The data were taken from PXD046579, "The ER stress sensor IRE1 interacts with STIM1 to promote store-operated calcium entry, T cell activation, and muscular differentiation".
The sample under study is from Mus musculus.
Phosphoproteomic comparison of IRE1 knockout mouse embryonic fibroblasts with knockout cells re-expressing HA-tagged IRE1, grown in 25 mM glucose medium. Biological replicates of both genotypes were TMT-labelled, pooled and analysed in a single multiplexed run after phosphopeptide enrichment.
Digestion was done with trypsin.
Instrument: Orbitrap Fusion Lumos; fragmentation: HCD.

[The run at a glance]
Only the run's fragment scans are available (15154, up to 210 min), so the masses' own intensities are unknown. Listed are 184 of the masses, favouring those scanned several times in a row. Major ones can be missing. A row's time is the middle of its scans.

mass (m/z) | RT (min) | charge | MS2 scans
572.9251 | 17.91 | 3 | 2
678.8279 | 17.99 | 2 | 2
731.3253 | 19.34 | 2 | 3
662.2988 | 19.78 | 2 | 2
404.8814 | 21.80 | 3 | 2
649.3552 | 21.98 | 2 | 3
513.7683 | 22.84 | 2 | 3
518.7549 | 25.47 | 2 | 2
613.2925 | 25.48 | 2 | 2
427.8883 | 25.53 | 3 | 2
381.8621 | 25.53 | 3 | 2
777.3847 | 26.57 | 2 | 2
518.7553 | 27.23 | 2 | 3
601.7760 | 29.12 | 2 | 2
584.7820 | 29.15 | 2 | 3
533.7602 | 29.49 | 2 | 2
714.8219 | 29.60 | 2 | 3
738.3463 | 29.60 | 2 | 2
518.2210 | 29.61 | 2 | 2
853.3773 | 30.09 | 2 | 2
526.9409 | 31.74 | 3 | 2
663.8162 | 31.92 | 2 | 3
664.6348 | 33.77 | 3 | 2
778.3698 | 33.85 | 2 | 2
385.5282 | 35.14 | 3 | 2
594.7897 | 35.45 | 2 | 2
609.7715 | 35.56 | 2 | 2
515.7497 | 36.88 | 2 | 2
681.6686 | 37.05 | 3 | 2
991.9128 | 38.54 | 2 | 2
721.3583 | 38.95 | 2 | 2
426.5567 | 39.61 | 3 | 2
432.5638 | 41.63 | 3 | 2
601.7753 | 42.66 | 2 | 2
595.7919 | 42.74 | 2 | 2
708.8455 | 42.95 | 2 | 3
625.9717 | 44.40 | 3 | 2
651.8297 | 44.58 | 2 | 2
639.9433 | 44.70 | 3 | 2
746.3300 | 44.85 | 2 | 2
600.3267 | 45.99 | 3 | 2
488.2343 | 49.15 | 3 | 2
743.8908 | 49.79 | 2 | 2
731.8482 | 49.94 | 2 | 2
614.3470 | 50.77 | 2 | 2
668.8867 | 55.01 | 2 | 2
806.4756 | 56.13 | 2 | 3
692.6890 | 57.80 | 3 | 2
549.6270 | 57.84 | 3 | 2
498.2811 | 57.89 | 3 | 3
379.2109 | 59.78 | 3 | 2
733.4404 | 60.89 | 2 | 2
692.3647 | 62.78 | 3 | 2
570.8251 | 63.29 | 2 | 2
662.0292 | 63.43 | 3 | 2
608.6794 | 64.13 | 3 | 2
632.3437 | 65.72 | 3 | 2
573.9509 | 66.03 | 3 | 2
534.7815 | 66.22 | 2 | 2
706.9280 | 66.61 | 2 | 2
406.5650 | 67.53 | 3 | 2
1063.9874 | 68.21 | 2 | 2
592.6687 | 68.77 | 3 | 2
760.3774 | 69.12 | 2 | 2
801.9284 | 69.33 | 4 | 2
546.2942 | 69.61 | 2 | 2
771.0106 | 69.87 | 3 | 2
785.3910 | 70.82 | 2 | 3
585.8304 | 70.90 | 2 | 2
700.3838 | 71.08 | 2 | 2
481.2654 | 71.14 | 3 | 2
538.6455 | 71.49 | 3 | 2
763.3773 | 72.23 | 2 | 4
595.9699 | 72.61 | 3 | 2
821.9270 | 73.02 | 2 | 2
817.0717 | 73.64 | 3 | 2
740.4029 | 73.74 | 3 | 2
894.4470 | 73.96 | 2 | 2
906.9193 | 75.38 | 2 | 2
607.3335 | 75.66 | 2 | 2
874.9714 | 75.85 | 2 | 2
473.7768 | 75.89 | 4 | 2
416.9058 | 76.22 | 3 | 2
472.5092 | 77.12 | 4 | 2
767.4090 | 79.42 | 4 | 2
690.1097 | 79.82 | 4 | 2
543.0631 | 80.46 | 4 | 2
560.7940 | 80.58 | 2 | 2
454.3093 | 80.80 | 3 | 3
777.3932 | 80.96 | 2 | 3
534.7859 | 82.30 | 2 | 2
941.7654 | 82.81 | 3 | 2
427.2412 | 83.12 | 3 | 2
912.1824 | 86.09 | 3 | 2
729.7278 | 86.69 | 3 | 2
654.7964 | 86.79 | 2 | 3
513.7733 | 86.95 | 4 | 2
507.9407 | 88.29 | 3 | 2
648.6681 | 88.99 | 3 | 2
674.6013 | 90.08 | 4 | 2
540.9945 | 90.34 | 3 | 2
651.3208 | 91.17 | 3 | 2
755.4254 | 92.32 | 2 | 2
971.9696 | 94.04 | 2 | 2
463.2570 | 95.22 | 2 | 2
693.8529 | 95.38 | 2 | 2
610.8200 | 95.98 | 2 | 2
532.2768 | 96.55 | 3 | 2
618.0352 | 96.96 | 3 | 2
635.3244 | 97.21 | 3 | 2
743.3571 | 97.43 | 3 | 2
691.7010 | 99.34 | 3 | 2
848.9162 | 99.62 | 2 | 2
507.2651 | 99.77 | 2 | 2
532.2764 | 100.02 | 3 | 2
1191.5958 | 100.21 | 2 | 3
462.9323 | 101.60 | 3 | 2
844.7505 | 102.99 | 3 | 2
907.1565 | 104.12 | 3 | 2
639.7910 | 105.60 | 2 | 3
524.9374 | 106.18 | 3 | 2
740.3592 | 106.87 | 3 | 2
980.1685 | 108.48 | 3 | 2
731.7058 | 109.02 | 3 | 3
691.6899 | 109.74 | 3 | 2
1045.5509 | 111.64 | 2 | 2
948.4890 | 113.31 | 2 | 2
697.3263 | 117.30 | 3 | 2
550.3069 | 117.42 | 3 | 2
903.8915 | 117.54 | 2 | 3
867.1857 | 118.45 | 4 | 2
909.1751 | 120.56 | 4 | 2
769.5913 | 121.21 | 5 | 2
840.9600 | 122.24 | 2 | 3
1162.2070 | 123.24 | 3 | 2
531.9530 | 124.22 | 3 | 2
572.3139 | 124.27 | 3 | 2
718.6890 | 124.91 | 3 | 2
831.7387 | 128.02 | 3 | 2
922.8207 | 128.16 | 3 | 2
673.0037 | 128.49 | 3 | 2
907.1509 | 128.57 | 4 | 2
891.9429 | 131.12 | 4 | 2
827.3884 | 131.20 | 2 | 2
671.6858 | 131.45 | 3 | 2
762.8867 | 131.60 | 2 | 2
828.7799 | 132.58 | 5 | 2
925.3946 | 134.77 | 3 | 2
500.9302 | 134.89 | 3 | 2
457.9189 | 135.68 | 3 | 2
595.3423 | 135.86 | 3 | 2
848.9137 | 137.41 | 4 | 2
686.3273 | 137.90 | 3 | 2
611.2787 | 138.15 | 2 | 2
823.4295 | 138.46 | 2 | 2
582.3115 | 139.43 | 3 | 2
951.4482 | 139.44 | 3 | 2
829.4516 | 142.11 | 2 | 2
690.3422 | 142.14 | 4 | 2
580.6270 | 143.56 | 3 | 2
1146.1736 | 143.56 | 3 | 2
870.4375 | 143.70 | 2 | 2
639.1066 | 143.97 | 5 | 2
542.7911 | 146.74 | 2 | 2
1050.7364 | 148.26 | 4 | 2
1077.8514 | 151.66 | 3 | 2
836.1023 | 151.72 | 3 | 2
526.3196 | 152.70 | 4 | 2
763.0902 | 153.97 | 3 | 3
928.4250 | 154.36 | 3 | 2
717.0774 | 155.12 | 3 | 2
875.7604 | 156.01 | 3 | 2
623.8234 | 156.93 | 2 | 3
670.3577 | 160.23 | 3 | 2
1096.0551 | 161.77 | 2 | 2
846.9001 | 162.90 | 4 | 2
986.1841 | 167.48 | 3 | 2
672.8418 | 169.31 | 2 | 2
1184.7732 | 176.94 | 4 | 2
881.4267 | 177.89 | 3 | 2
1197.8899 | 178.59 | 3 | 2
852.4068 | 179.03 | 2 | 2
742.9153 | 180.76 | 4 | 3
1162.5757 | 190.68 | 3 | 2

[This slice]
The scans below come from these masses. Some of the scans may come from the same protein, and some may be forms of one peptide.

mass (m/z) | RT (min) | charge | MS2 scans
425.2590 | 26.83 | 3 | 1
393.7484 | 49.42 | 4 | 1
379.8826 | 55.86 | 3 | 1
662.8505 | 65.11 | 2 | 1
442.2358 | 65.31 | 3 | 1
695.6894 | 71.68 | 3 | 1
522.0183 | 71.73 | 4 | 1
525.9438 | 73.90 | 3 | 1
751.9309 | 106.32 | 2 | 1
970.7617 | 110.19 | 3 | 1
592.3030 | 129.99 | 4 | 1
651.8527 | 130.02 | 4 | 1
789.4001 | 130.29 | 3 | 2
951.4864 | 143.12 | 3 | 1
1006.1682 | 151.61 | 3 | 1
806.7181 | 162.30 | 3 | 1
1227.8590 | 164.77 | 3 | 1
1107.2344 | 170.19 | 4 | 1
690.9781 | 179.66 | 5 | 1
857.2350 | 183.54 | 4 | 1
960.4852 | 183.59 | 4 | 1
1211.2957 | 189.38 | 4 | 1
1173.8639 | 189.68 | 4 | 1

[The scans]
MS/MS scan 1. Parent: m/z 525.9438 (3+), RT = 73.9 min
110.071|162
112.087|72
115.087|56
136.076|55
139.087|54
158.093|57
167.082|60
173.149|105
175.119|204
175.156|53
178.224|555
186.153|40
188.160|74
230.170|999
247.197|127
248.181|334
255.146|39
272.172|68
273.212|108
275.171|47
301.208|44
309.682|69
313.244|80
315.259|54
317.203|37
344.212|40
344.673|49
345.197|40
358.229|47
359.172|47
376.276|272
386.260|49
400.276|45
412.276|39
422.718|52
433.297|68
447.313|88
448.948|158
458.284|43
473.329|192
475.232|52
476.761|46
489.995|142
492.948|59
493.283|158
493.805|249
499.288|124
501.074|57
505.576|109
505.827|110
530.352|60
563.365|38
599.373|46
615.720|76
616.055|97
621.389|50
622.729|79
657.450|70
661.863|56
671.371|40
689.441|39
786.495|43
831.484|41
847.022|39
Matched peaks: no ion series assigned
Best hit: unassigned

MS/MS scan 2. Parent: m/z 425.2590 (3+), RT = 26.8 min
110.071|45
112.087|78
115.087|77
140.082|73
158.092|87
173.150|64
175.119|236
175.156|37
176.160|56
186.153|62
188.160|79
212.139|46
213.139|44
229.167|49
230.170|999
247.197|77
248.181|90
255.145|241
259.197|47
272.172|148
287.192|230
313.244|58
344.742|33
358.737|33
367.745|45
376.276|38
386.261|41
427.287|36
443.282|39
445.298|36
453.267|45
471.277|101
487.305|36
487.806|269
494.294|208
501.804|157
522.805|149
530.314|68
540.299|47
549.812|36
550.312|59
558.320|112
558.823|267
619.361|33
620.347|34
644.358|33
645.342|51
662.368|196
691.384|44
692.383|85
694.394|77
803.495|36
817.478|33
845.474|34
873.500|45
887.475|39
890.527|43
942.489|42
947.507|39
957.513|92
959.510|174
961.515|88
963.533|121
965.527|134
Matched peaks:
mz,ion
175.119,y1+
272.172,y2+
358.737,y4++
803.495,y5+
890.527,y6+
494.294,y7++
287.192,b1+
471.277,b3+
645.342,b5+
501.804,b6++
158.092,y1-NH3+
255.145,y2-NH3+
873.500,y6-NH3+
453.267,b3-H2O+
540.299,b4-H2O+
259.197,a1+
443.282,a3+
619.361,int. SSSK(tmt)
112.087,imm R-NH3
230.170,whole tag
Best hit: (tmt)-GPSSSK(tmt)PR
Conf.: almost certain

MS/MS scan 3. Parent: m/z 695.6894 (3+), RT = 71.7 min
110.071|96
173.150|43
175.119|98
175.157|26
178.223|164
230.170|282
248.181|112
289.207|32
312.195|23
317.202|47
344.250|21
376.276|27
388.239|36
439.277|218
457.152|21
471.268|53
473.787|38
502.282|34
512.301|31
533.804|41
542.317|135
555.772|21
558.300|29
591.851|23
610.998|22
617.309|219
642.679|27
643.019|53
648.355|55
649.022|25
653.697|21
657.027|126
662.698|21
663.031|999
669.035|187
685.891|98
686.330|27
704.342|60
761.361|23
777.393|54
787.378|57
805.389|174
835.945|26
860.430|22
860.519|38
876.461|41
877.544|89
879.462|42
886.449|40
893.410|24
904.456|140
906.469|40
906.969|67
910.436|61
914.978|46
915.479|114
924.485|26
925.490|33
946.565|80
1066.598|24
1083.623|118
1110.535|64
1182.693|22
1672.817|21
Matched peaks:
mz,ion
175.119,y1+
877.544,y5+
439.277,y5++
317.202,b1+
388.239,b2+
502.282,b3+
617.309,b4+
704.342,b5+
805.389,b6+
904.456,b7+
860.519,y5-NH3+
946.565,y6-H3PO4+
473.787,y6-H3PO4++
1083.623,y7-H3PO4+
542.317,y7-H3PO4++
1182.693,y8-H3PO4+
591.851,y8-H3PO4++
685.891,y10-H3PO4++
835.945,y13-H3PO4++
686.330,b5-H2O+
787.378,b6-H2O+
886.449,b7-H2O+
1110.535,b9-H3PO4+
555.772,b9-H3PO4++
289.207,a1+
777.393,a6+
876.461,a7+
663.031,p-H3PO4+++
110.071,imm H
230.170,whole tag
Best hit: (tmt)-SANDSTVHS(ph)PFTK(tmt)R
Conf.: almost certain

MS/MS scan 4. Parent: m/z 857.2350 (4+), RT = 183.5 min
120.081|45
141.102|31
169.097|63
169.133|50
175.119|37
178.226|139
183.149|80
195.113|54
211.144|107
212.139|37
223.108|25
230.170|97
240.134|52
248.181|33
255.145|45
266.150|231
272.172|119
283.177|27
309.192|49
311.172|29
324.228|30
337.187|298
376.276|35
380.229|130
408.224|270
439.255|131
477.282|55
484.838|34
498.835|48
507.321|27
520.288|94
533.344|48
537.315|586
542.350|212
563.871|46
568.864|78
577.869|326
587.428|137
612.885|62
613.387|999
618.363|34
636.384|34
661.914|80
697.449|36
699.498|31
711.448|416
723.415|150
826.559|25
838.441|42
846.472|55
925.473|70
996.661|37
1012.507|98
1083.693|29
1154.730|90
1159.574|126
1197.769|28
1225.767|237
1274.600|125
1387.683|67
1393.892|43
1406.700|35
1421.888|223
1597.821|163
Matched peaks:
mz,ion
175.119,y1+
272.172,y2+
537.315,y5+
636.384,y6+
723.415,y7+
838.441,y8+
925.473,y9+
1012.507,y10+
1159.574,y11+
1274.600,y12+
1387.683,y13+
1597.821,y15+
587.428,b1+
826.559,b4+
996.661,b6+
498.835,b6++
1083.693,b7+
542.350,b7++
1154.730,b8+
577.869,b8++
1225.767,b9+
613.387,b9++
661.914,b10++
1421.888,b11+
711.448,b11++
255.145,y2-NH3+
520.288,y5-NH3+
533.344,b7-H2O++
568.864,b8-H2O++
1197.769,a9+
1393.892,a11+
141.102,int. PA-CO
169.097,int. PA
183.149,int. PL-CO
195.113,int. PP
211.144,int. PL
240.134,int. PAA
266.150,int. PPA
311.172,int. PAAA
324.228,int. PLL
337.187,int. PPAA
408.224,int. PPAAA
439.255,int. PLLD
120.081,imm F
230.170,whole tag
Best hit: (tmt)-K(tmt)PAAGLSAAPVPPAAAPLLDFSSDSVPPAPR
Conf.: almost certain

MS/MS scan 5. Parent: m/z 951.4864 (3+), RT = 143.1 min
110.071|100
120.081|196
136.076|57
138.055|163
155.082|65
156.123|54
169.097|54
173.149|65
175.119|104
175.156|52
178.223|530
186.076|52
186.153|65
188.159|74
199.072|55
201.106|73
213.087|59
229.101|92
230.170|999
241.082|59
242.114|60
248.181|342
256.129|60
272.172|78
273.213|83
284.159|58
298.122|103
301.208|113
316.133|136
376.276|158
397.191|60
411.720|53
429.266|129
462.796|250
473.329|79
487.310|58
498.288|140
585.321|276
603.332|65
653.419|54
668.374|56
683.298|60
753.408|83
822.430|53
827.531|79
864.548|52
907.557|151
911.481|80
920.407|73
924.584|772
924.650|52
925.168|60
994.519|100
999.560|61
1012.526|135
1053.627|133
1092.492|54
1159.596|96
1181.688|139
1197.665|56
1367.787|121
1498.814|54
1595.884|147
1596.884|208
Matched peaks:
mz,ion
175.119,y1+
272.172,y2+
827.531,y5+
924.584,y6+
462.796,y6++
1053.627,y7+
1181.688,y8+
1367.787,y10+
1498.814,y11+
1595.884,y12+
301.208,b1+
429.266,b2+
683.298,b4+
907.557,y6-NH3+
498.288,b3-H3PO4+
585.321,b4-H3PO4+
753.408,b6-H3PO4+
920.407,b7-H2O+
911.481,b8-H3PO4+
1012.526,b9-H3PO4+
1092.492,b9-H2O+
1159.596,b10-H3PO4+
273.213,a1+
169.097,int. PA
201.106,int. PM-CO
229.101,int. PM
256.129,int. SPA
298.122,int. PMS-H2O
316.133,int. PMS
653.419,int. PPTK(tmt)
120.081,imm F
230.170,whole tag
1596.884,y12+ iso1
Best hit: (tmt)-AQS(ph)SPASATFPMSVQEPPTK(tmt)PR
Conf.: about even
Alternatives: (tmt)-AQSS(ph)PASATFPMSVQEPPTK(tmt)PR (about even)

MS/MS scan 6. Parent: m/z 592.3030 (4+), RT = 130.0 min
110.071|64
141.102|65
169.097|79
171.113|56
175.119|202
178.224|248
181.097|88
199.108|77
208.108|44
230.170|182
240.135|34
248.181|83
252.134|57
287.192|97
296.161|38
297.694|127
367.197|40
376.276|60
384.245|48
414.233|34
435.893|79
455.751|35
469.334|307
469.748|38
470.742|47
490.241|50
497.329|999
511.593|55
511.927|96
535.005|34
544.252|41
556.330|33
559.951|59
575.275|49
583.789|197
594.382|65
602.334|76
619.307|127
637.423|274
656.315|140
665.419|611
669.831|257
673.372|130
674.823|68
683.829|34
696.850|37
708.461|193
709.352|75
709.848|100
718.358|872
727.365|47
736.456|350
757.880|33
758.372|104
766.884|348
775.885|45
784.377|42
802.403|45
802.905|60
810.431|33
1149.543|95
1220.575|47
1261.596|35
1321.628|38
Matched peaks:
mz,ion
175.119,y1+
490.241,y3+
544.252,y13+++
287.192,b1+
384.245,b2+
497.329,b3+
594.382,b4+
665.419,b5+
736.456,b6+
656.315,y5-H3PO4+
784.377,y6-H3PO4+
470.742,y7-H3PO4++
583.789,y9-H3PO4++
619.307,y10-H3PO4++
669.831,y11-H3PO4++
718.358,y12-H3PO4++
766.884,y13-H3PO4++
802.403,y14-H3PO4++
469.334,a3+
637.423,a5+
708.461,a6+
141.102,int. PA-CO
169.097,int. PA
171.113,int. PT-CO
181.097,int. PT-H2O
199.108,int. PT
240.135,int. PAA
296.161,int. PPT
367.197,int. APPT
230.170,whole tag
802.905,y14-H3PO4++ iso1
Best hit: (tmt)-GPLPAAPPTAPERQPS(ph)WER
Conf.: almost certain

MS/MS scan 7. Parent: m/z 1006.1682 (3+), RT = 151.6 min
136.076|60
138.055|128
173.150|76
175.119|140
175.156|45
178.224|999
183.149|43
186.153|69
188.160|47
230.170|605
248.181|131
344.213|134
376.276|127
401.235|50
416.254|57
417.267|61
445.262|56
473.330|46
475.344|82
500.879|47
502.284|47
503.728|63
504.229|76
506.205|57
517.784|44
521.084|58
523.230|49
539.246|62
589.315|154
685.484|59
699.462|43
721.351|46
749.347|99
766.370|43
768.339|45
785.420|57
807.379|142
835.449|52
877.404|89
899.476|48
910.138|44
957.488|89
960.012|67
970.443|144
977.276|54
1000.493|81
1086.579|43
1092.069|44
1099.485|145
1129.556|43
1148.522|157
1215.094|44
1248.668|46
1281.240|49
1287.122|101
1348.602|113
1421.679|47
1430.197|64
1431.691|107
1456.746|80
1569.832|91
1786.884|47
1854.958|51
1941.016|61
Matched peaks:
mz,ion
175.119,y1+
523.230,y4+
807.379,y8+
970.443,y9+
1099.485,y10+
1456.746,y11+
1569.832,y12+
785.420,y12++
899.476,y14++
344.213,b1+
445.262,b2+
502.284,b3+
589.315,b4+
749.347,b5+
877.404,b6+
1148.522,b9+
1348.602,b11+
506.205,y4-NH3+
417.267,a2+
721.351,a5+
1000.493,p-NH3+++
699.462,int. EVLK(tmt)
136.076,imm Y
230.170,whole tag
Best hit: (tmt)-NTGSC(cam)QEAAAEVLK(tmt)EYGAGVC(cam)STR
Conf.: almost certain

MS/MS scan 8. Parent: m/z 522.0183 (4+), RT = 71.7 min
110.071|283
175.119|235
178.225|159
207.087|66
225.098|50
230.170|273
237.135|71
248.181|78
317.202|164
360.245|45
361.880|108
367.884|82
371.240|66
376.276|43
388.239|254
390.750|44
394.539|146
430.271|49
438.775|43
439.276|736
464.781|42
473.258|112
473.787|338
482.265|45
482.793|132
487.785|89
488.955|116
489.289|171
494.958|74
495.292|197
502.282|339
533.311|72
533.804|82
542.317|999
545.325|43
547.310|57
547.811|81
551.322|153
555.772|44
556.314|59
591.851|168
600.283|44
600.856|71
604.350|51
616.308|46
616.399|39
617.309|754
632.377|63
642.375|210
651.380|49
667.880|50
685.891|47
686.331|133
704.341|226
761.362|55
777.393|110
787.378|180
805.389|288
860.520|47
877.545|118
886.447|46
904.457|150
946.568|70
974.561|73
Same neutral mass as scan 3, at another charge and at about the same time. Recurring here: that scan's b3+, b4+, b5+, b6+, b7+, y1+, y5+ and y5++.
Matched peaks:
mz,ion
175.119,y1+
390.750,y4++
877.545,y5+
439.276,y5++
394.539,y7+++
317.202,b1+
388.239,b2+
502.282,b3+
617.309,b4+
704.341,b5+
805.389,b6+
904.457,b7+
616.399,y3-NH3+
860.520,y5-NH3+
430.271,y5-H2O++
946.568,y6-H3PO4+
473.787,y6-H3PO4++
542.317,y7-H3PO4++
591.851,y8-H3PO4++
642.375,y9-H3PO4++
685.891,y10-H3PO4++
600.283,b4-NH3+
686.331,b5-H2O+
787.378,b6-H2O+
886.447,b7-H2O+
555.772,b9-H3PO4++
360.245,a2+
777.393,a6+
237.135,int. VH
110.071,imm H
230.170,whole tag
Best hit: (tmt)-SANDSTVHS(ph)PFTK(tmt)R
Conf.: almost certain

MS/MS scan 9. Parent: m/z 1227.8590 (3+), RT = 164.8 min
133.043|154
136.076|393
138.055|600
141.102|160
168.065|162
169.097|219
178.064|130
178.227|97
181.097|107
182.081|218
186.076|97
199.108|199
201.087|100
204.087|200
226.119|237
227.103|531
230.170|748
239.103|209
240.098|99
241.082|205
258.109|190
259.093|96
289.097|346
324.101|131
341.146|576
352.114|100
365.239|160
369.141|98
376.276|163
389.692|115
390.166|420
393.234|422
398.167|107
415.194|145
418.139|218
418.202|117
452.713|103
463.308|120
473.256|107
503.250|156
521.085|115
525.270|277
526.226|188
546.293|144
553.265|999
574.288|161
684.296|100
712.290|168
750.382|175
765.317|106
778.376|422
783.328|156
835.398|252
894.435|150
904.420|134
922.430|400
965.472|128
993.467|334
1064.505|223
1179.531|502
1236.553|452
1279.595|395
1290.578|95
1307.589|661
Matched peaks:
mz,ion
182.081,y1+
239.103,y2+
393.234,b1+
553.265,b2+
778.376,b4+
835.398,b5+
922.430,b6+
993.467,b7+
1064.505,b8+
1179.531,b9+
1236.553,b10+
1307.589,b11+
904.420,b6-H2O+
365.239,a1+
525.270,a2+
750.382,a4+
894.435,a6+
965.472,a7+
1279.595,a11+
226.119,int. GAP
258.109,int. AAD
341.146,int. DGAP
390.166,int. PEY
398.167,int. PAGDG
418.139,int. C(cam)QE
503.250,int. PEYL
526.226,int. PAGDGQ
574.288,int. PEYLA
133.043,imm C(cam)
136.076,imm Y
230.170,whole tag
Best hit: (tmt)-YC(cam)PQGSAADGAPAGDGQGEAPEYLAYC(cam)QEEAGY
Conf.: highly likely

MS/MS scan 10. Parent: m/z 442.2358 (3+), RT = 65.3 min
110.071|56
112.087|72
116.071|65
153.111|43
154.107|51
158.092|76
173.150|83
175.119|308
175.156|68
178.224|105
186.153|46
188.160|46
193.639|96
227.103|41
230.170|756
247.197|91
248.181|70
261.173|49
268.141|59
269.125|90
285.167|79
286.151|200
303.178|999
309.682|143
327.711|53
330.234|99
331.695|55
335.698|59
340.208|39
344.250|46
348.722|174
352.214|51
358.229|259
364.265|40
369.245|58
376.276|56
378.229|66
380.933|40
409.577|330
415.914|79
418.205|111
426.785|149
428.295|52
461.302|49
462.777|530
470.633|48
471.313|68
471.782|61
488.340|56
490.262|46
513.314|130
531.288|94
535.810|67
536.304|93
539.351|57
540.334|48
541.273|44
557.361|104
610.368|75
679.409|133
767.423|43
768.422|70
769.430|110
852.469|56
Matched peaks:
mz,ion
175.119,y1+
303.178,y2+
418.205,y3+
531.288,y4+
358.229,b1+
471.313,b2+
158.092,y1-NH3+
285.167,y2-H2O+
286.151,y2-NH3+
540.334,b3-H3PO4+
348.722,b4-H3PO4++
462.777,b6-H3PO4++
330.234,a1+
409.577,p-H3PO4+++
112.087,imm R-NH3
230.170,whole tag
Best hit: (tmt)-QLS(ph)RIDQR
Conf.: almost certain

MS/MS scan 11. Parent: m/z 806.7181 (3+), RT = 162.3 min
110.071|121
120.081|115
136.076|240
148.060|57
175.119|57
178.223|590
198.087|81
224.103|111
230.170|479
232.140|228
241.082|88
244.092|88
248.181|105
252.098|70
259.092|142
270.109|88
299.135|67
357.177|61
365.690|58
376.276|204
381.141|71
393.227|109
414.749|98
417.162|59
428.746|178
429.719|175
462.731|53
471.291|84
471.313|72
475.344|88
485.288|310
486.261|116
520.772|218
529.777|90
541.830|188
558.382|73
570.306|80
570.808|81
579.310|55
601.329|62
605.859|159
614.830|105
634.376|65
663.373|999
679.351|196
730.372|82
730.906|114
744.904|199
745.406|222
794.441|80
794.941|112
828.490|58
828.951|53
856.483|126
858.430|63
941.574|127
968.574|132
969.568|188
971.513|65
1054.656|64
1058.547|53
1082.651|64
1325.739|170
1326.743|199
Matched peaks:
mz,ion
148.060,y1+
393.227,b5++
856.483,b6+
428.746,b6++
969.568,b7+
485.288,b7++
1082.651,b8+
541.830,b8++
605.859,b9++
1325.739,b10+
663.373,b10++
744.904,b11++
794.441,b12++
259.092,y2-H2O+
417.162,y4-H2O+
828.951,b13-H3PO4++
828.490,a6+
941.574,a7+
1054.656,a8+
357.177,int. LQD
136.076,imm Y
230.170,whole tag
745.406,b11++ iso1
794.941,b12++ iso1
1326.743,b10+ iso1
Best hit: (tmt)-RAEAQALLQDYVS(ph)TQSAEE
Conf.: more likely than not
Alternatives: (tmt)-RAEAQALLQDYVSTQS(ph)AEE (less likely); (tmt)-RAEAQALLQDYVST(ph)QSAEE (less likely)

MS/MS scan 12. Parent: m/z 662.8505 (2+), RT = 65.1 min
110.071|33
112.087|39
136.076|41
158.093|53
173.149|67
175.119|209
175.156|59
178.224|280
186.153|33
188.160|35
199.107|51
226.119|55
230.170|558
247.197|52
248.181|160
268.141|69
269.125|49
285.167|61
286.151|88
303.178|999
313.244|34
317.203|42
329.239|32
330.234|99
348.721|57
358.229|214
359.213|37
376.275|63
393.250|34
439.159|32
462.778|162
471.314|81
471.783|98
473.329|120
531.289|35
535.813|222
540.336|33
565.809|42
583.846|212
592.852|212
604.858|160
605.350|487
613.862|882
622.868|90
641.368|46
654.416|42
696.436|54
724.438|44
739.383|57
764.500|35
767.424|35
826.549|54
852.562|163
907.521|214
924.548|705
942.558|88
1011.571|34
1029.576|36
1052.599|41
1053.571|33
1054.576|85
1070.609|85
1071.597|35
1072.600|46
Same neutral mass as scan 10, in a different charge state and at about the same time. The peaks in common include scan 10's b1+, b2+, y1+, y2+ and y4+.
Matched peaks:
mz,ion
175.119,y1+
303.178,y2+
531.289,y4+
358.229,b1+
471.314,b2+
158.093,y1-NH3+
285.167,y2-H2O+
286.151,y2-NH3+
540.336,b3-H3PO4+
696.436,b4-H3PO4+
348.721,b4-H3PO4++
924.548,b6-H3PO4+
462.778,b6-H3PO4++
1052.599,b7-H3PO4+
330.234,a1+
613.862,p-H3PO4++
112.087,imm R-NH3
230.170,whole tag
Best hit: (tmt)-QLS(ph)RIDQR
Conf.: almost certain

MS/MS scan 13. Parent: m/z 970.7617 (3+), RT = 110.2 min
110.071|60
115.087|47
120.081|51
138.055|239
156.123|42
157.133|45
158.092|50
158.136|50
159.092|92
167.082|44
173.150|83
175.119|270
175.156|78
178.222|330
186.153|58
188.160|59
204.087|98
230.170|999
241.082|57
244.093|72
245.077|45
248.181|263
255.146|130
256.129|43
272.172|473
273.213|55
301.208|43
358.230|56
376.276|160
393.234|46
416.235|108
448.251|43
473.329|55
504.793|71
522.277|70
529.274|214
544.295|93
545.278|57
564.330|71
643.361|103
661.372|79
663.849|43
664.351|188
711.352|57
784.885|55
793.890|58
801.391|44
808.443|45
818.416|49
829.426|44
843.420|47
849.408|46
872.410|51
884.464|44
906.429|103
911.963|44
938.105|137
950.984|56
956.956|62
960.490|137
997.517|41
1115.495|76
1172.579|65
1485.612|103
Matched peaks:
mz,ion
175.119,y1+
272.172,y2+
529.274,y4+
872.410,y7+
1115.495,y9+
393.234,b1+
522.277,b2+
504.793,b4++
664.351,b7++
158.092,y1-NH3+
255.146,y2-NH3+
1485.612,y13-H3PO4+
784.885,b10-H3PO4++
849.408,b11-H3PO4++
906.429,b12-H3PO4++
938.105,p-H3PO4+++
120.081,imm F
230.170,whole tag
Best hit: (tmt)-YEK(tmt)EFGDGS(ph)DENEVEDQEPR
Conf.: almost certain

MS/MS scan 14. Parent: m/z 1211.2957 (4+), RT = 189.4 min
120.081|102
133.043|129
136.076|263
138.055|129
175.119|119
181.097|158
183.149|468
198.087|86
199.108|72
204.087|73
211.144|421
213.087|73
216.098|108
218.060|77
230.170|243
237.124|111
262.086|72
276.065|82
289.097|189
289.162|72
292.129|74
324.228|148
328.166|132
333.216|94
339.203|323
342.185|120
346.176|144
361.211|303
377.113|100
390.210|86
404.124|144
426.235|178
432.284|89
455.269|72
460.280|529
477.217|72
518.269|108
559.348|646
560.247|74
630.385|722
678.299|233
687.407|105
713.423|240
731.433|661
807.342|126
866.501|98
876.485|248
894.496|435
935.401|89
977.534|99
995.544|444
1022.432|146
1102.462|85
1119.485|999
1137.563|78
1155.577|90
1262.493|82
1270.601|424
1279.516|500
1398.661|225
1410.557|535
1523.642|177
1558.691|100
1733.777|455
Matched peaks:
mz,ion
175.119,y1+
289.162,y2+
390.210,y3+
518.269,y4+
678.299,y5+
807.342,y6+
935.401,y7+
1022.432,y8+
1119.485,y9+
560.247,y9++
1279.516,y10+
1410.557,y11+
1523.642,y12+
1733.777,y14+
361.211,b1+
460.280,b2+
559.348,b3+
630.385,b4+
731.433,b5+
894.496,b6+
995.544,b7+
1155.577,b8+
1270.601,b9+
1398.661,b10+
1558.691,b11+
1102.462,y9-NH3+
1262.493,y10-NH3+
713.423,b5-H2O+
876.485,b6-H2O+
977.534,b7-H2O+
1137.563,b8-H2O+
333.216,a1+
432.284,a2+
866.501,a6+
181.097,int. PT-H2O
183.149,int. PI-CO
198.087,int. QS-H2O
199.108,int. PT
211.144,int. PI
216.098,int. QS
218.060,int. C(cam)G
262.086,int. TC(cam)
276.065,int. C(cam)D
289.097,int. QC(cam)
292.129,int. YQ
324.228,int. PLI
328.166,int. PTF-H2O
339.203,int. QPI
342.185,int. MPL
346.176,int. PTF
377.113,int. TC(cam)D
404.124,int. C(cam)DQ
426.235,int. PIQS
455.269,int. MPLI
477.217,int. PTFM
120.081,imm F
133.043,imm C(cam)
136.076,imm Y
230.170,whole tag
Best hit: (tmt)-MVVATYTC(cam)DQC(cam)GAETYQPIQSPTFMPLIMC(cam)PSQEC(cam)QTNR
Conf.: almost certain

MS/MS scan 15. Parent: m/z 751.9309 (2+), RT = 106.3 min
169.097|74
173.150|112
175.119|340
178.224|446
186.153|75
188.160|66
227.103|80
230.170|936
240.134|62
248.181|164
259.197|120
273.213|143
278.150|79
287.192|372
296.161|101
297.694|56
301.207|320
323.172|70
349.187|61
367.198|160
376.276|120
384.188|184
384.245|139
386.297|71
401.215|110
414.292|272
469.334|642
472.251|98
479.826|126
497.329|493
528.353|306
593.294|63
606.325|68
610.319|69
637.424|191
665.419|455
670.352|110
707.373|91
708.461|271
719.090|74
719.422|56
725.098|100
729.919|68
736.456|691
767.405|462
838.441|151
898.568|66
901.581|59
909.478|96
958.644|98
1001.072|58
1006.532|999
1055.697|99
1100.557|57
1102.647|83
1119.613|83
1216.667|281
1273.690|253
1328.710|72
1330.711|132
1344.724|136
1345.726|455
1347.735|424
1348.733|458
Relative to scan 6, this peptide measures about 863.34 Da lighter. The peaks in common include that scan's b1+, b2+, b3+, b5+, b6+ and y1+.
Matched peaks:
mz,ion
175.119,y1+
401.215,y3+
472.251,y4+
670.352,y6+
767.405,y7+
838.441,y8+
909.478,y9+
1006.532,y10+
1119.613,y11+
1216.667,y12+
287.192,b1+
384.245,b2+
497.329,b3+
665.419,b5+
736.456,b6+
1102.647,b10+
384.188,y3-NH3+
259.197,a1+
469.334,a3+
637.424,a5+
708.461,a6+
169.097,int. PA
227.103,int. PE
240.134,int. PAA
278.150,int. PPT-H2O
296.161,int. PPT
367.198,int. APPT
593.294,int. PPTAPE
230.170,whole tag
Best hit: (tmt)-GPLPAAPPTAPER
Conf.: almost certain

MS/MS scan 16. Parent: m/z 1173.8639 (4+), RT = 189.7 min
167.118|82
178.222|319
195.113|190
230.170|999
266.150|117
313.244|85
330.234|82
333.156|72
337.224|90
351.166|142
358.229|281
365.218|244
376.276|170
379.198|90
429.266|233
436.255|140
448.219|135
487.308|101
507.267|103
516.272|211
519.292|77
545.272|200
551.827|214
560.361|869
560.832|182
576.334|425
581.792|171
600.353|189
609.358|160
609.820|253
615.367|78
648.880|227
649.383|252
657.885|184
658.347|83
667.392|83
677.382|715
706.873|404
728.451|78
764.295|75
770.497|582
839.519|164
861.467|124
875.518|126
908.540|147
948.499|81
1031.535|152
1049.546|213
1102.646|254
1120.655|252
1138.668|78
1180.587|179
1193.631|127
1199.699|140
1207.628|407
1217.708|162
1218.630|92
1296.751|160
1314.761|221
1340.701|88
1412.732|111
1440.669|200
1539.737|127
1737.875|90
Matched peaks:
mz,ion
376.276,y1+
560.361,y3+
337.224,y4++
770.497,y5+
1218.630,y9+
609.820,y9++
658.347,y10++
1412.732,y11+
706.873,y11++
358.229,b1+
429.266,b2+
576.334,b3+
677.382,b4+
861.467,b6+
948.499,b7+
1049.546,b8+
1180.587,b9+
1440.669,b11+
1539.737,b12+
1207.628,b17++
839.519,y6-H3PO4+
1120.655,y9-H3PO4+
560.832,y9-H3PO4++
1217.708,y10-H3PO4+
609.358,y10-H3PO4++
1314.761,y11-H3PO4+
657.885,y11-H3PO4++
1031.535,b8-H2O+
330.234,a1+
649.383,a4+
167.118,int. PP-CO
195.113,int. PP
266.150,int. PPA
365.218,int. PPAV
379.198,int. PPPS
436.255,int. PPAVA
487.308,int. EK(tmt)
615.367,int. QEK(tmt)
728.451,int. LQEK(tmt)
230.170,whole tag
Best hit: (tmt)-QAFTPSSTMMEVFLQEK(tmt)PPAVATSTAAPPPPSS(ph)PLPSK(tmt)
Conf.: highly likely

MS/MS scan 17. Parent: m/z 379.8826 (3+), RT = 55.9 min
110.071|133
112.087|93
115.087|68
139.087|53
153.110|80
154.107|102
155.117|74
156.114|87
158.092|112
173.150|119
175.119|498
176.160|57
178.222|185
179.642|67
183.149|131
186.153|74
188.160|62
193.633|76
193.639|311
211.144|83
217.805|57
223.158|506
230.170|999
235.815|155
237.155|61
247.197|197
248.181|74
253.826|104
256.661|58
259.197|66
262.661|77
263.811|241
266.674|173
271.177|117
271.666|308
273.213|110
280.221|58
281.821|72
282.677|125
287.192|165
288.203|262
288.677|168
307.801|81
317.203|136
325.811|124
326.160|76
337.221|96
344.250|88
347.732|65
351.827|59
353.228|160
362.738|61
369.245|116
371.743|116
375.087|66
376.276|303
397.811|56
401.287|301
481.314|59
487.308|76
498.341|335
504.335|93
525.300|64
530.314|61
Matched peaks:
mz,ion
175.119,y1+
288.203,y2+
401.287,y3+
498.341,y4+
193.639,b1++
237.155,b2++
158.092,y1-NH3+
271.177,y2-NH3+
481.314,y4-NH3+
271.666,b3-H3PO4++
112.087,imm R-NH3
230.170,whole tag
Best hit: (tmt)-RSS(ph)PLLR
Conf.: highly likely
Alternatives: (tmt)-RS(ph)SPLLR (less likely)

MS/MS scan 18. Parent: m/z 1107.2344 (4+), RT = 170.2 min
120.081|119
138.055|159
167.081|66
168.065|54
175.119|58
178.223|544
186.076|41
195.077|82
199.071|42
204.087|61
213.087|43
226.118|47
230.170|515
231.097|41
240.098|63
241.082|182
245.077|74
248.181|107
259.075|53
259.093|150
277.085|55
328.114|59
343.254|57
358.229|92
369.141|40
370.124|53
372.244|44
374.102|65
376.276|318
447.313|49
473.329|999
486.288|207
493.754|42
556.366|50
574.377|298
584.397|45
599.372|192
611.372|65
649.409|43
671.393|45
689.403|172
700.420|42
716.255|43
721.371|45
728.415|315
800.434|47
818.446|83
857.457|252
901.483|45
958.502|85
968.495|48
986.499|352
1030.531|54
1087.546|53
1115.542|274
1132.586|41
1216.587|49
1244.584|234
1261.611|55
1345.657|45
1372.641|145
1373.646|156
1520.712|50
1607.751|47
Matched peaks:
mz,ion
376.276,y1+
473.329,y2+
574.377,y3+
689.403,y4+
818.446,y5+
358.229,b1+
486.288,b2+
599.372,b3+
728.415,b4+
857.457,b5+
986.499,b6+
1115.542,b7+
1244.584,b8+
1372.641,b9+
556.366,y3-H2O+
671.393,y4-H2O+
800.434,y5-H2O+
901.483,y6-CH4SO+
1030.531,y7-CH4SO+
968.495,b6-H2O+
700.420,a4+
958.502,a6+
1087.546,a7+
1216.587,a8+
231.097,int. EE-CO
241.082,int. EE-H2O
245.077,int. DE
259.075,int. EM(ox)-H2O
259.093,int. EE
277.085,int. EM(ox)
120.081,imm F
230.170,whole tag
1373.646,b9+ iso1
Best hit: (tmt)-QQLEEEEEQFS(ph)GVQM(ox)DENVLNANSEEEM(ox)EDTPK(tmt)
Conf.: about even
Alternatives: (tmt)-QQLEEEEEQFSGVQM(ox)DENVLNANS(ph)EEEM(ox)EDTPK(tmt) (less likely)

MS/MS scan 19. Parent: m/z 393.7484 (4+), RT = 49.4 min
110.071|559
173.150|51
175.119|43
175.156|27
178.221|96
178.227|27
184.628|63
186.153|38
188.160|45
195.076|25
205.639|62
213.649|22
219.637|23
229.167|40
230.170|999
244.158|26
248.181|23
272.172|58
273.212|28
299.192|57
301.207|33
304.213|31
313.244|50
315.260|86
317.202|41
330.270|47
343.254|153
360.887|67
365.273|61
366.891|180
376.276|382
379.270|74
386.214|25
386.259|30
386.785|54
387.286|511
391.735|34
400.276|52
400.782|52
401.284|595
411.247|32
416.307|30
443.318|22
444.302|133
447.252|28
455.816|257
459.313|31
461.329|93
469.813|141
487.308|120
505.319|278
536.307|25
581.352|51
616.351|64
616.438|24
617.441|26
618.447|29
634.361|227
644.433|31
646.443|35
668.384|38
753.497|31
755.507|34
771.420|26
Matched peaks:
mz,ion
376.276,y1+
505.319,y2+
634.361,y3+
771.420,y4+
386.214,y4++
343.254,b1+
444.302,b2+
401.284,b3++
469.813,b4++
487.308,y2-H2O+
244.158,y2-H2O++
616.351,y3-H2O+
315.260,a1+
416.307,a2+
459.313,int. TK(tmt)
110.071,imm H
230.170,whole tag
Best hit: (tmt)-LTK(tmt)HEEK(tmt)
Conf.: almost certain

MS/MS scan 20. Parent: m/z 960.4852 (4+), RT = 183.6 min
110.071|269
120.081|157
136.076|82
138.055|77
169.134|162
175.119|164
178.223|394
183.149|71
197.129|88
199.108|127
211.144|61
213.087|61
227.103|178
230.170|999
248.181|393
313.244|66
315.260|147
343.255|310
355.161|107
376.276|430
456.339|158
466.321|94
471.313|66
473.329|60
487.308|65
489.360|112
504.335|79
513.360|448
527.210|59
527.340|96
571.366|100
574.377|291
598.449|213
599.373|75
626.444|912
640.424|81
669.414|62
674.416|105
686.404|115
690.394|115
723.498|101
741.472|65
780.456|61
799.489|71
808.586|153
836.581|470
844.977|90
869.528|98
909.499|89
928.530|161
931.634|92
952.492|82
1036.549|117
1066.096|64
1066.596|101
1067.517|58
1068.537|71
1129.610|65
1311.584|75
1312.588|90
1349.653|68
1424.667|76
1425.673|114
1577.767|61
Matched peaks:
mz,ion
376.276,y1+
574.377,y3+
931.634,y4+
466.321,y4++
674.416,y8++
343.255,b1+
456.339,b2+
513.360,b3+
626.444,b4+
723.498,b5+
836.581,b6+
315.260,a1+
598.449,a4+
808.586,a6+
355.161,int. PEQ
527.210,int. PEQGD
230.170,whole tag
Best hit: (tmt)-LLGLPLPEQGDQDGS(ph)QEEEM(ox)SSLEK(tmt)PTK(tmt)
Conf.: more likely than not
Alternatives: (tmt)-LLGLPLPEQGDQDGSQEEEM(ox)S(ph)SLEK(tmt)PTK(tmt) (less likely); (tmt)-LLGLPLPEQGDQDGSQEEEM(ox)SS(ph)LEK(tmt)PTK(tmt) (less likely)

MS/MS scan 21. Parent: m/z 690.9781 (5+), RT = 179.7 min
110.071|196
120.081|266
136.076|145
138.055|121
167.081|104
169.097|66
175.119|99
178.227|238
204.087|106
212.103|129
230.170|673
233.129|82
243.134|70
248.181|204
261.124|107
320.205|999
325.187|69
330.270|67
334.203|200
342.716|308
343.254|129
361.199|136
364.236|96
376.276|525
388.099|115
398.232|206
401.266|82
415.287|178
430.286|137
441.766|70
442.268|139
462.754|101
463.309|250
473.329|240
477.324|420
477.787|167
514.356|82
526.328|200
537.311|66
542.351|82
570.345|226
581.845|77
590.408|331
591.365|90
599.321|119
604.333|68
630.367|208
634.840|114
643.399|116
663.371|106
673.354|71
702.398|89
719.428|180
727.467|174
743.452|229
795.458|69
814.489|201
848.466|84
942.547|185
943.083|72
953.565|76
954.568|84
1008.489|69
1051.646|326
Matched peaks:
mz,ion
376.276,y1+
477.324,y2+
590.408,y3+
727.467,y4+
364.236,y4++
1051.646,y7+
526.328,y7++
343.254,b1+
430.286,b2+
581.845,y8-NH3++
570.345,b4-H3PO4+
795.458,b6-H3PO4+
719.428,b10-H3PO4++
473.329,a3+
325.187,int. PNL
514.356,int. VGK(tmt)
643.399,int. EVGK(tmt)
110.071,imm H
120.081,imm F
136.076,imm Y
230.170,whole tag
Best hit: (tmt)-LSAS(ph)PQEVGK(tmt)PYLESFQPNLHITK(tmt)
Conf.: highly likely

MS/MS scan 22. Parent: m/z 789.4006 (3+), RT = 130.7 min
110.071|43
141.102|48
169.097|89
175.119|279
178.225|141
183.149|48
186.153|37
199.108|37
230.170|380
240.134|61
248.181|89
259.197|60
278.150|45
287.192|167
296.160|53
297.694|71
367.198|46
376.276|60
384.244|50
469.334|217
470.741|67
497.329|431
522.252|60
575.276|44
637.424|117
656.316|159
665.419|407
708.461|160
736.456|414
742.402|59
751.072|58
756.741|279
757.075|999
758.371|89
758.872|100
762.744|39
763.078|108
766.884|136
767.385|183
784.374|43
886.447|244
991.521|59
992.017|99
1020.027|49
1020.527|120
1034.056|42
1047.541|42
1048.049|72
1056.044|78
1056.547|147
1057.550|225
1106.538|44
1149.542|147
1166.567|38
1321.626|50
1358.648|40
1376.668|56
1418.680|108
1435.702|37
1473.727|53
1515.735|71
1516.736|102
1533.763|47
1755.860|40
The same neutral mass as scan 6, in a different charge state. Shared peaks include scan 6's b1+, b2+, b3+, b5+, b6+ and y1+.
Matched peaks:
mz,ion
175.119,y1+
287.192,b1+
384.244,b2+
497.329,b3+
665.419,b5+
736.456,b6+
656.316,y5-H3PO4+
784.374,y6-H3PO4+
470.741,y7-H3PO4++
1166.567,y9-H3PO4+
1435.702,y12-H3PO4+
766.884,y13-H3PO4++
886.447,y16-H3PO4++
991.521,y18-H3PO4++
259.197,a1+
469.334,a3+
637.424,a5+
708.461,a6+
756.741,p-H3PO4+++
240.134,int. PAA
278.150,int. PPT-H2O
296.160,int. PPT
367.198,int. APPT
230.170,whole tag
767.385,y13-H3PO4++ iso1
992.017,y18-H3PO4++ iso1
Best hit: (tmt)-GPLPAAPPTAPERQPS(ph)WER
Conf.: almost certain

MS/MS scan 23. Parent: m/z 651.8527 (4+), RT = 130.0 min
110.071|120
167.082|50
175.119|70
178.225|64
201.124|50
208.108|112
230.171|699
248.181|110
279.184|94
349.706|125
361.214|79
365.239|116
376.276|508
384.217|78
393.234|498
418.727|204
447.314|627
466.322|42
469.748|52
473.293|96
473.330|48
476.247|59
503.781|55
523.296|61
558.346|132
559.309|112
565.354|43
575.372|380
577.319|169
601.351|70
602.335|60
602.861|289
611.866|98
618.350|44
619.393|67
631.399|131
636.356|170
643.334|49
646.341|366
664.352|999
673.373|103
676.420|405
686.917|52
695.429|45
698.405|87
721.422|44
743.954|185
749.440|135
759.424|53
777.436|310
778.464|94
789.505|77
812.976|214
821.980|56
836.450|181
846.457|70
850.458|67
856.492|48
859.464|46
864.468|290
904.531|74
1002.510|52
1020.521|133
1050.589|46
Matched peaks:
mz,ion
376.276,y1+
447.314,y2+
575.372,y3+
676.420,y4+
789.505,y5+
904.531,y6+
631.399,y7++
695.429,y8++
743.954,y9++
393.234,b1+
577.319,b3+
664.352,b4+
777.436,b5+
864.468,b6+
558.346,y3-NH3+
686.917,y8-NH3++
778.464,y10-H3PO4++
821.980,y11-H3PO4++
559.309,b3-H2O+
646.341,b4-H2O+
759.424,b5-H2O+
846.457,b6-H2O+
1020.521,b8-H3PO4+
859.464,b12-H3PO4++
365.239,a1+
636.356,a4+
749.440,a5+
201.124,int. SI
473.293,int. K(tmt)D
601.351,int. QK(tmt)D
698.405,int. PQK(tmt)D
230.171,whole tag
Best hit: (tmt)-YPSSISSS(ph)PQK(tmt)DLTQAK(tmt)
Conf.: highly likely

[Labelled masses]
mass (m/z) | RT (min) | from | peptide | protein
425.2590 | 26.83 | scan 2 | (tmt)-GPSSSK(tmt)PR | Mcm7
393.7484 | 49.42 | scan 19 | (tmt)-LTK(tmt)HEEK(tmt) | Rpl35
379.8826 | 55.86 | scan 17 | (tmt)-RSS(ph)PLLR (site uncertain) | Hdac4 (or a close relative)
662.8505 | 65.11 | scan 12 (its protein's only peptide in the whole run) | (tmt)-QLS(ph)RIDQR | Tsr1 (rests on one peptide)
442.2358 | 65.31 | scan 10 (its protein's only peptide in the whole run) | (tmt)-QLS(ph)RIDQR | Tsr1 (rests on one peptide)
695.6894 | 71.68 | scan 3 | (tmt)-SANDSTVHS(ph)PFTK(tmt)R | Ubap2l
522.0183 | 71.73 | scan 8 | (tmt)-SANDSTVHS(ph)PFTK(tmt)R | Ubap2l
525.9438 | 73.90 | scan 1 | unknown | -
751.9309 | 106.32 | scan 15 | (tmt)-GPLPAAPPTAPER | Rtn4
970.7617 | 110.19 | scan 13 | (tmt)-YEK(tmt)EFGDGS(ph)DENEVEDQEPR | Dnajc21
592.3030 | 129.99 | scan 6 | (tmt)-GPLPAAPPTAPERQPS(ph)WER | Rtn4
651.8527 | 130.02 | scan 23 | (tmt)-YPSSISSS(ph)PQK(tmt)DLTQAK(tmt) | Ubap2l
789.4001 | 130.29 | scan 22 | (tmt)-GPLPAAPPTAPERQPS(ph)WER | Rtn4
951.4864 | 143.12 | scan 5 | (tmt)-AQS(ph)SPASATFPMSVQEPPTK(tmt)PR (site uncertain) | Hdac4
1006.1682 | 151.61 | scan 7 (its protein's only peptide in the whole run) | (tmt)-NTGSC(cam)QEAAAEVLK(tmt)EYGAGVC(cam)STR | Sptlc2 (rests on one peptide)
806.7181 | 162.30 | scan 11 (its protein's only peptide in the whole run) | (tmt)-RAEAQALLQDYVS(ph)TQSAEE (site uncertain) | Aarsd1 (rests on one peptide)
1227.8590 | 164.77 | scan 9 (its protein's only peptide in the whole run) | (tmt)-YC(cam)PQGSAADGAPAGDGQGEAPEYLAYC(cam)QEEAGY | Cnn2 (rests on one peptide)
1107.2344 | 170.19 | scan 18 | (tmt)-QQLEEEEEQFS(ph)GVQM(ox)DENVLNANSEEEM(ox)EDTPK(tmt) (site uncertain) | Dnajc21
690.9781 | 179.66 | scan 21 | (tmt)-LSAS(ph)PQEVGK(tmt)PYLESFQPNLHITK(tmt) | Rtn4
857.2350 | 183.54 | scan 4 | (tmt)-K(tmt)PAAGLSAAPVPPAAAPLLDFSSDSVPPAPR | Rtn4
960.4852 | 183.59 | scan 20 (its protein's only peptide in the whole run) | (tmt)-LLGLPLPEQGDQDGS(ph)QEEEM(ox)SSLEK(tmt)PTK(tmt) (site uncertain) | Nol12 (rests on one peptide)
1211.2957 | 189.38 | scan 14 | (tmt)-MVVATYTC(cam)DQC(cam)GAETYQPIQSPTFMPLIMC(cam)PSQEC(cam)QTNR | Mcm7
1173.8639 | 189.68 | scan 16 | (tmt)-QAFTPSSTMMEVFLQEK(tmt)PPAVATSTAAPPPPSS(ph)PLPSK(tmt) | Ubap2l

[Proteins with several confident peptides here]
- Scans 2 and 14: 2 peptides of DNA replication licensing factor MCM7 (Mcm7, Q61881). These scans cover residues 140-147 and 177-215 of its 719 residues.
- Scans 3, 8, 16 and 23: 3 peptides of Ubiquitin-associated protein 2-like (Ubap2l, Q80X50). These scans cover residues 428-479 and 622-638 of its 1107 residues.
- Scans 4, 6, 15, 21 and 22: 4 peptides of Reticulon-4 (Rtn4, Q99P72). These scans cover residues 59-108 and 765-788 of its 1162 residues.
- Scans 5 and 17: 2 peptides of Histone deacetylase 4 (Hdac4, Q6NZM9). These scans cover residues 263-269 and 627-648 of its 1076 residues. 1 of the peptides could also come from a close relative.
- Scans 13 and 18: 2 peptides of DnaJ homolog subfamily C member 21 (Dnajc21, E9Q8D0). These scans cover residues 275-294 and 347-379 of its 531 residues.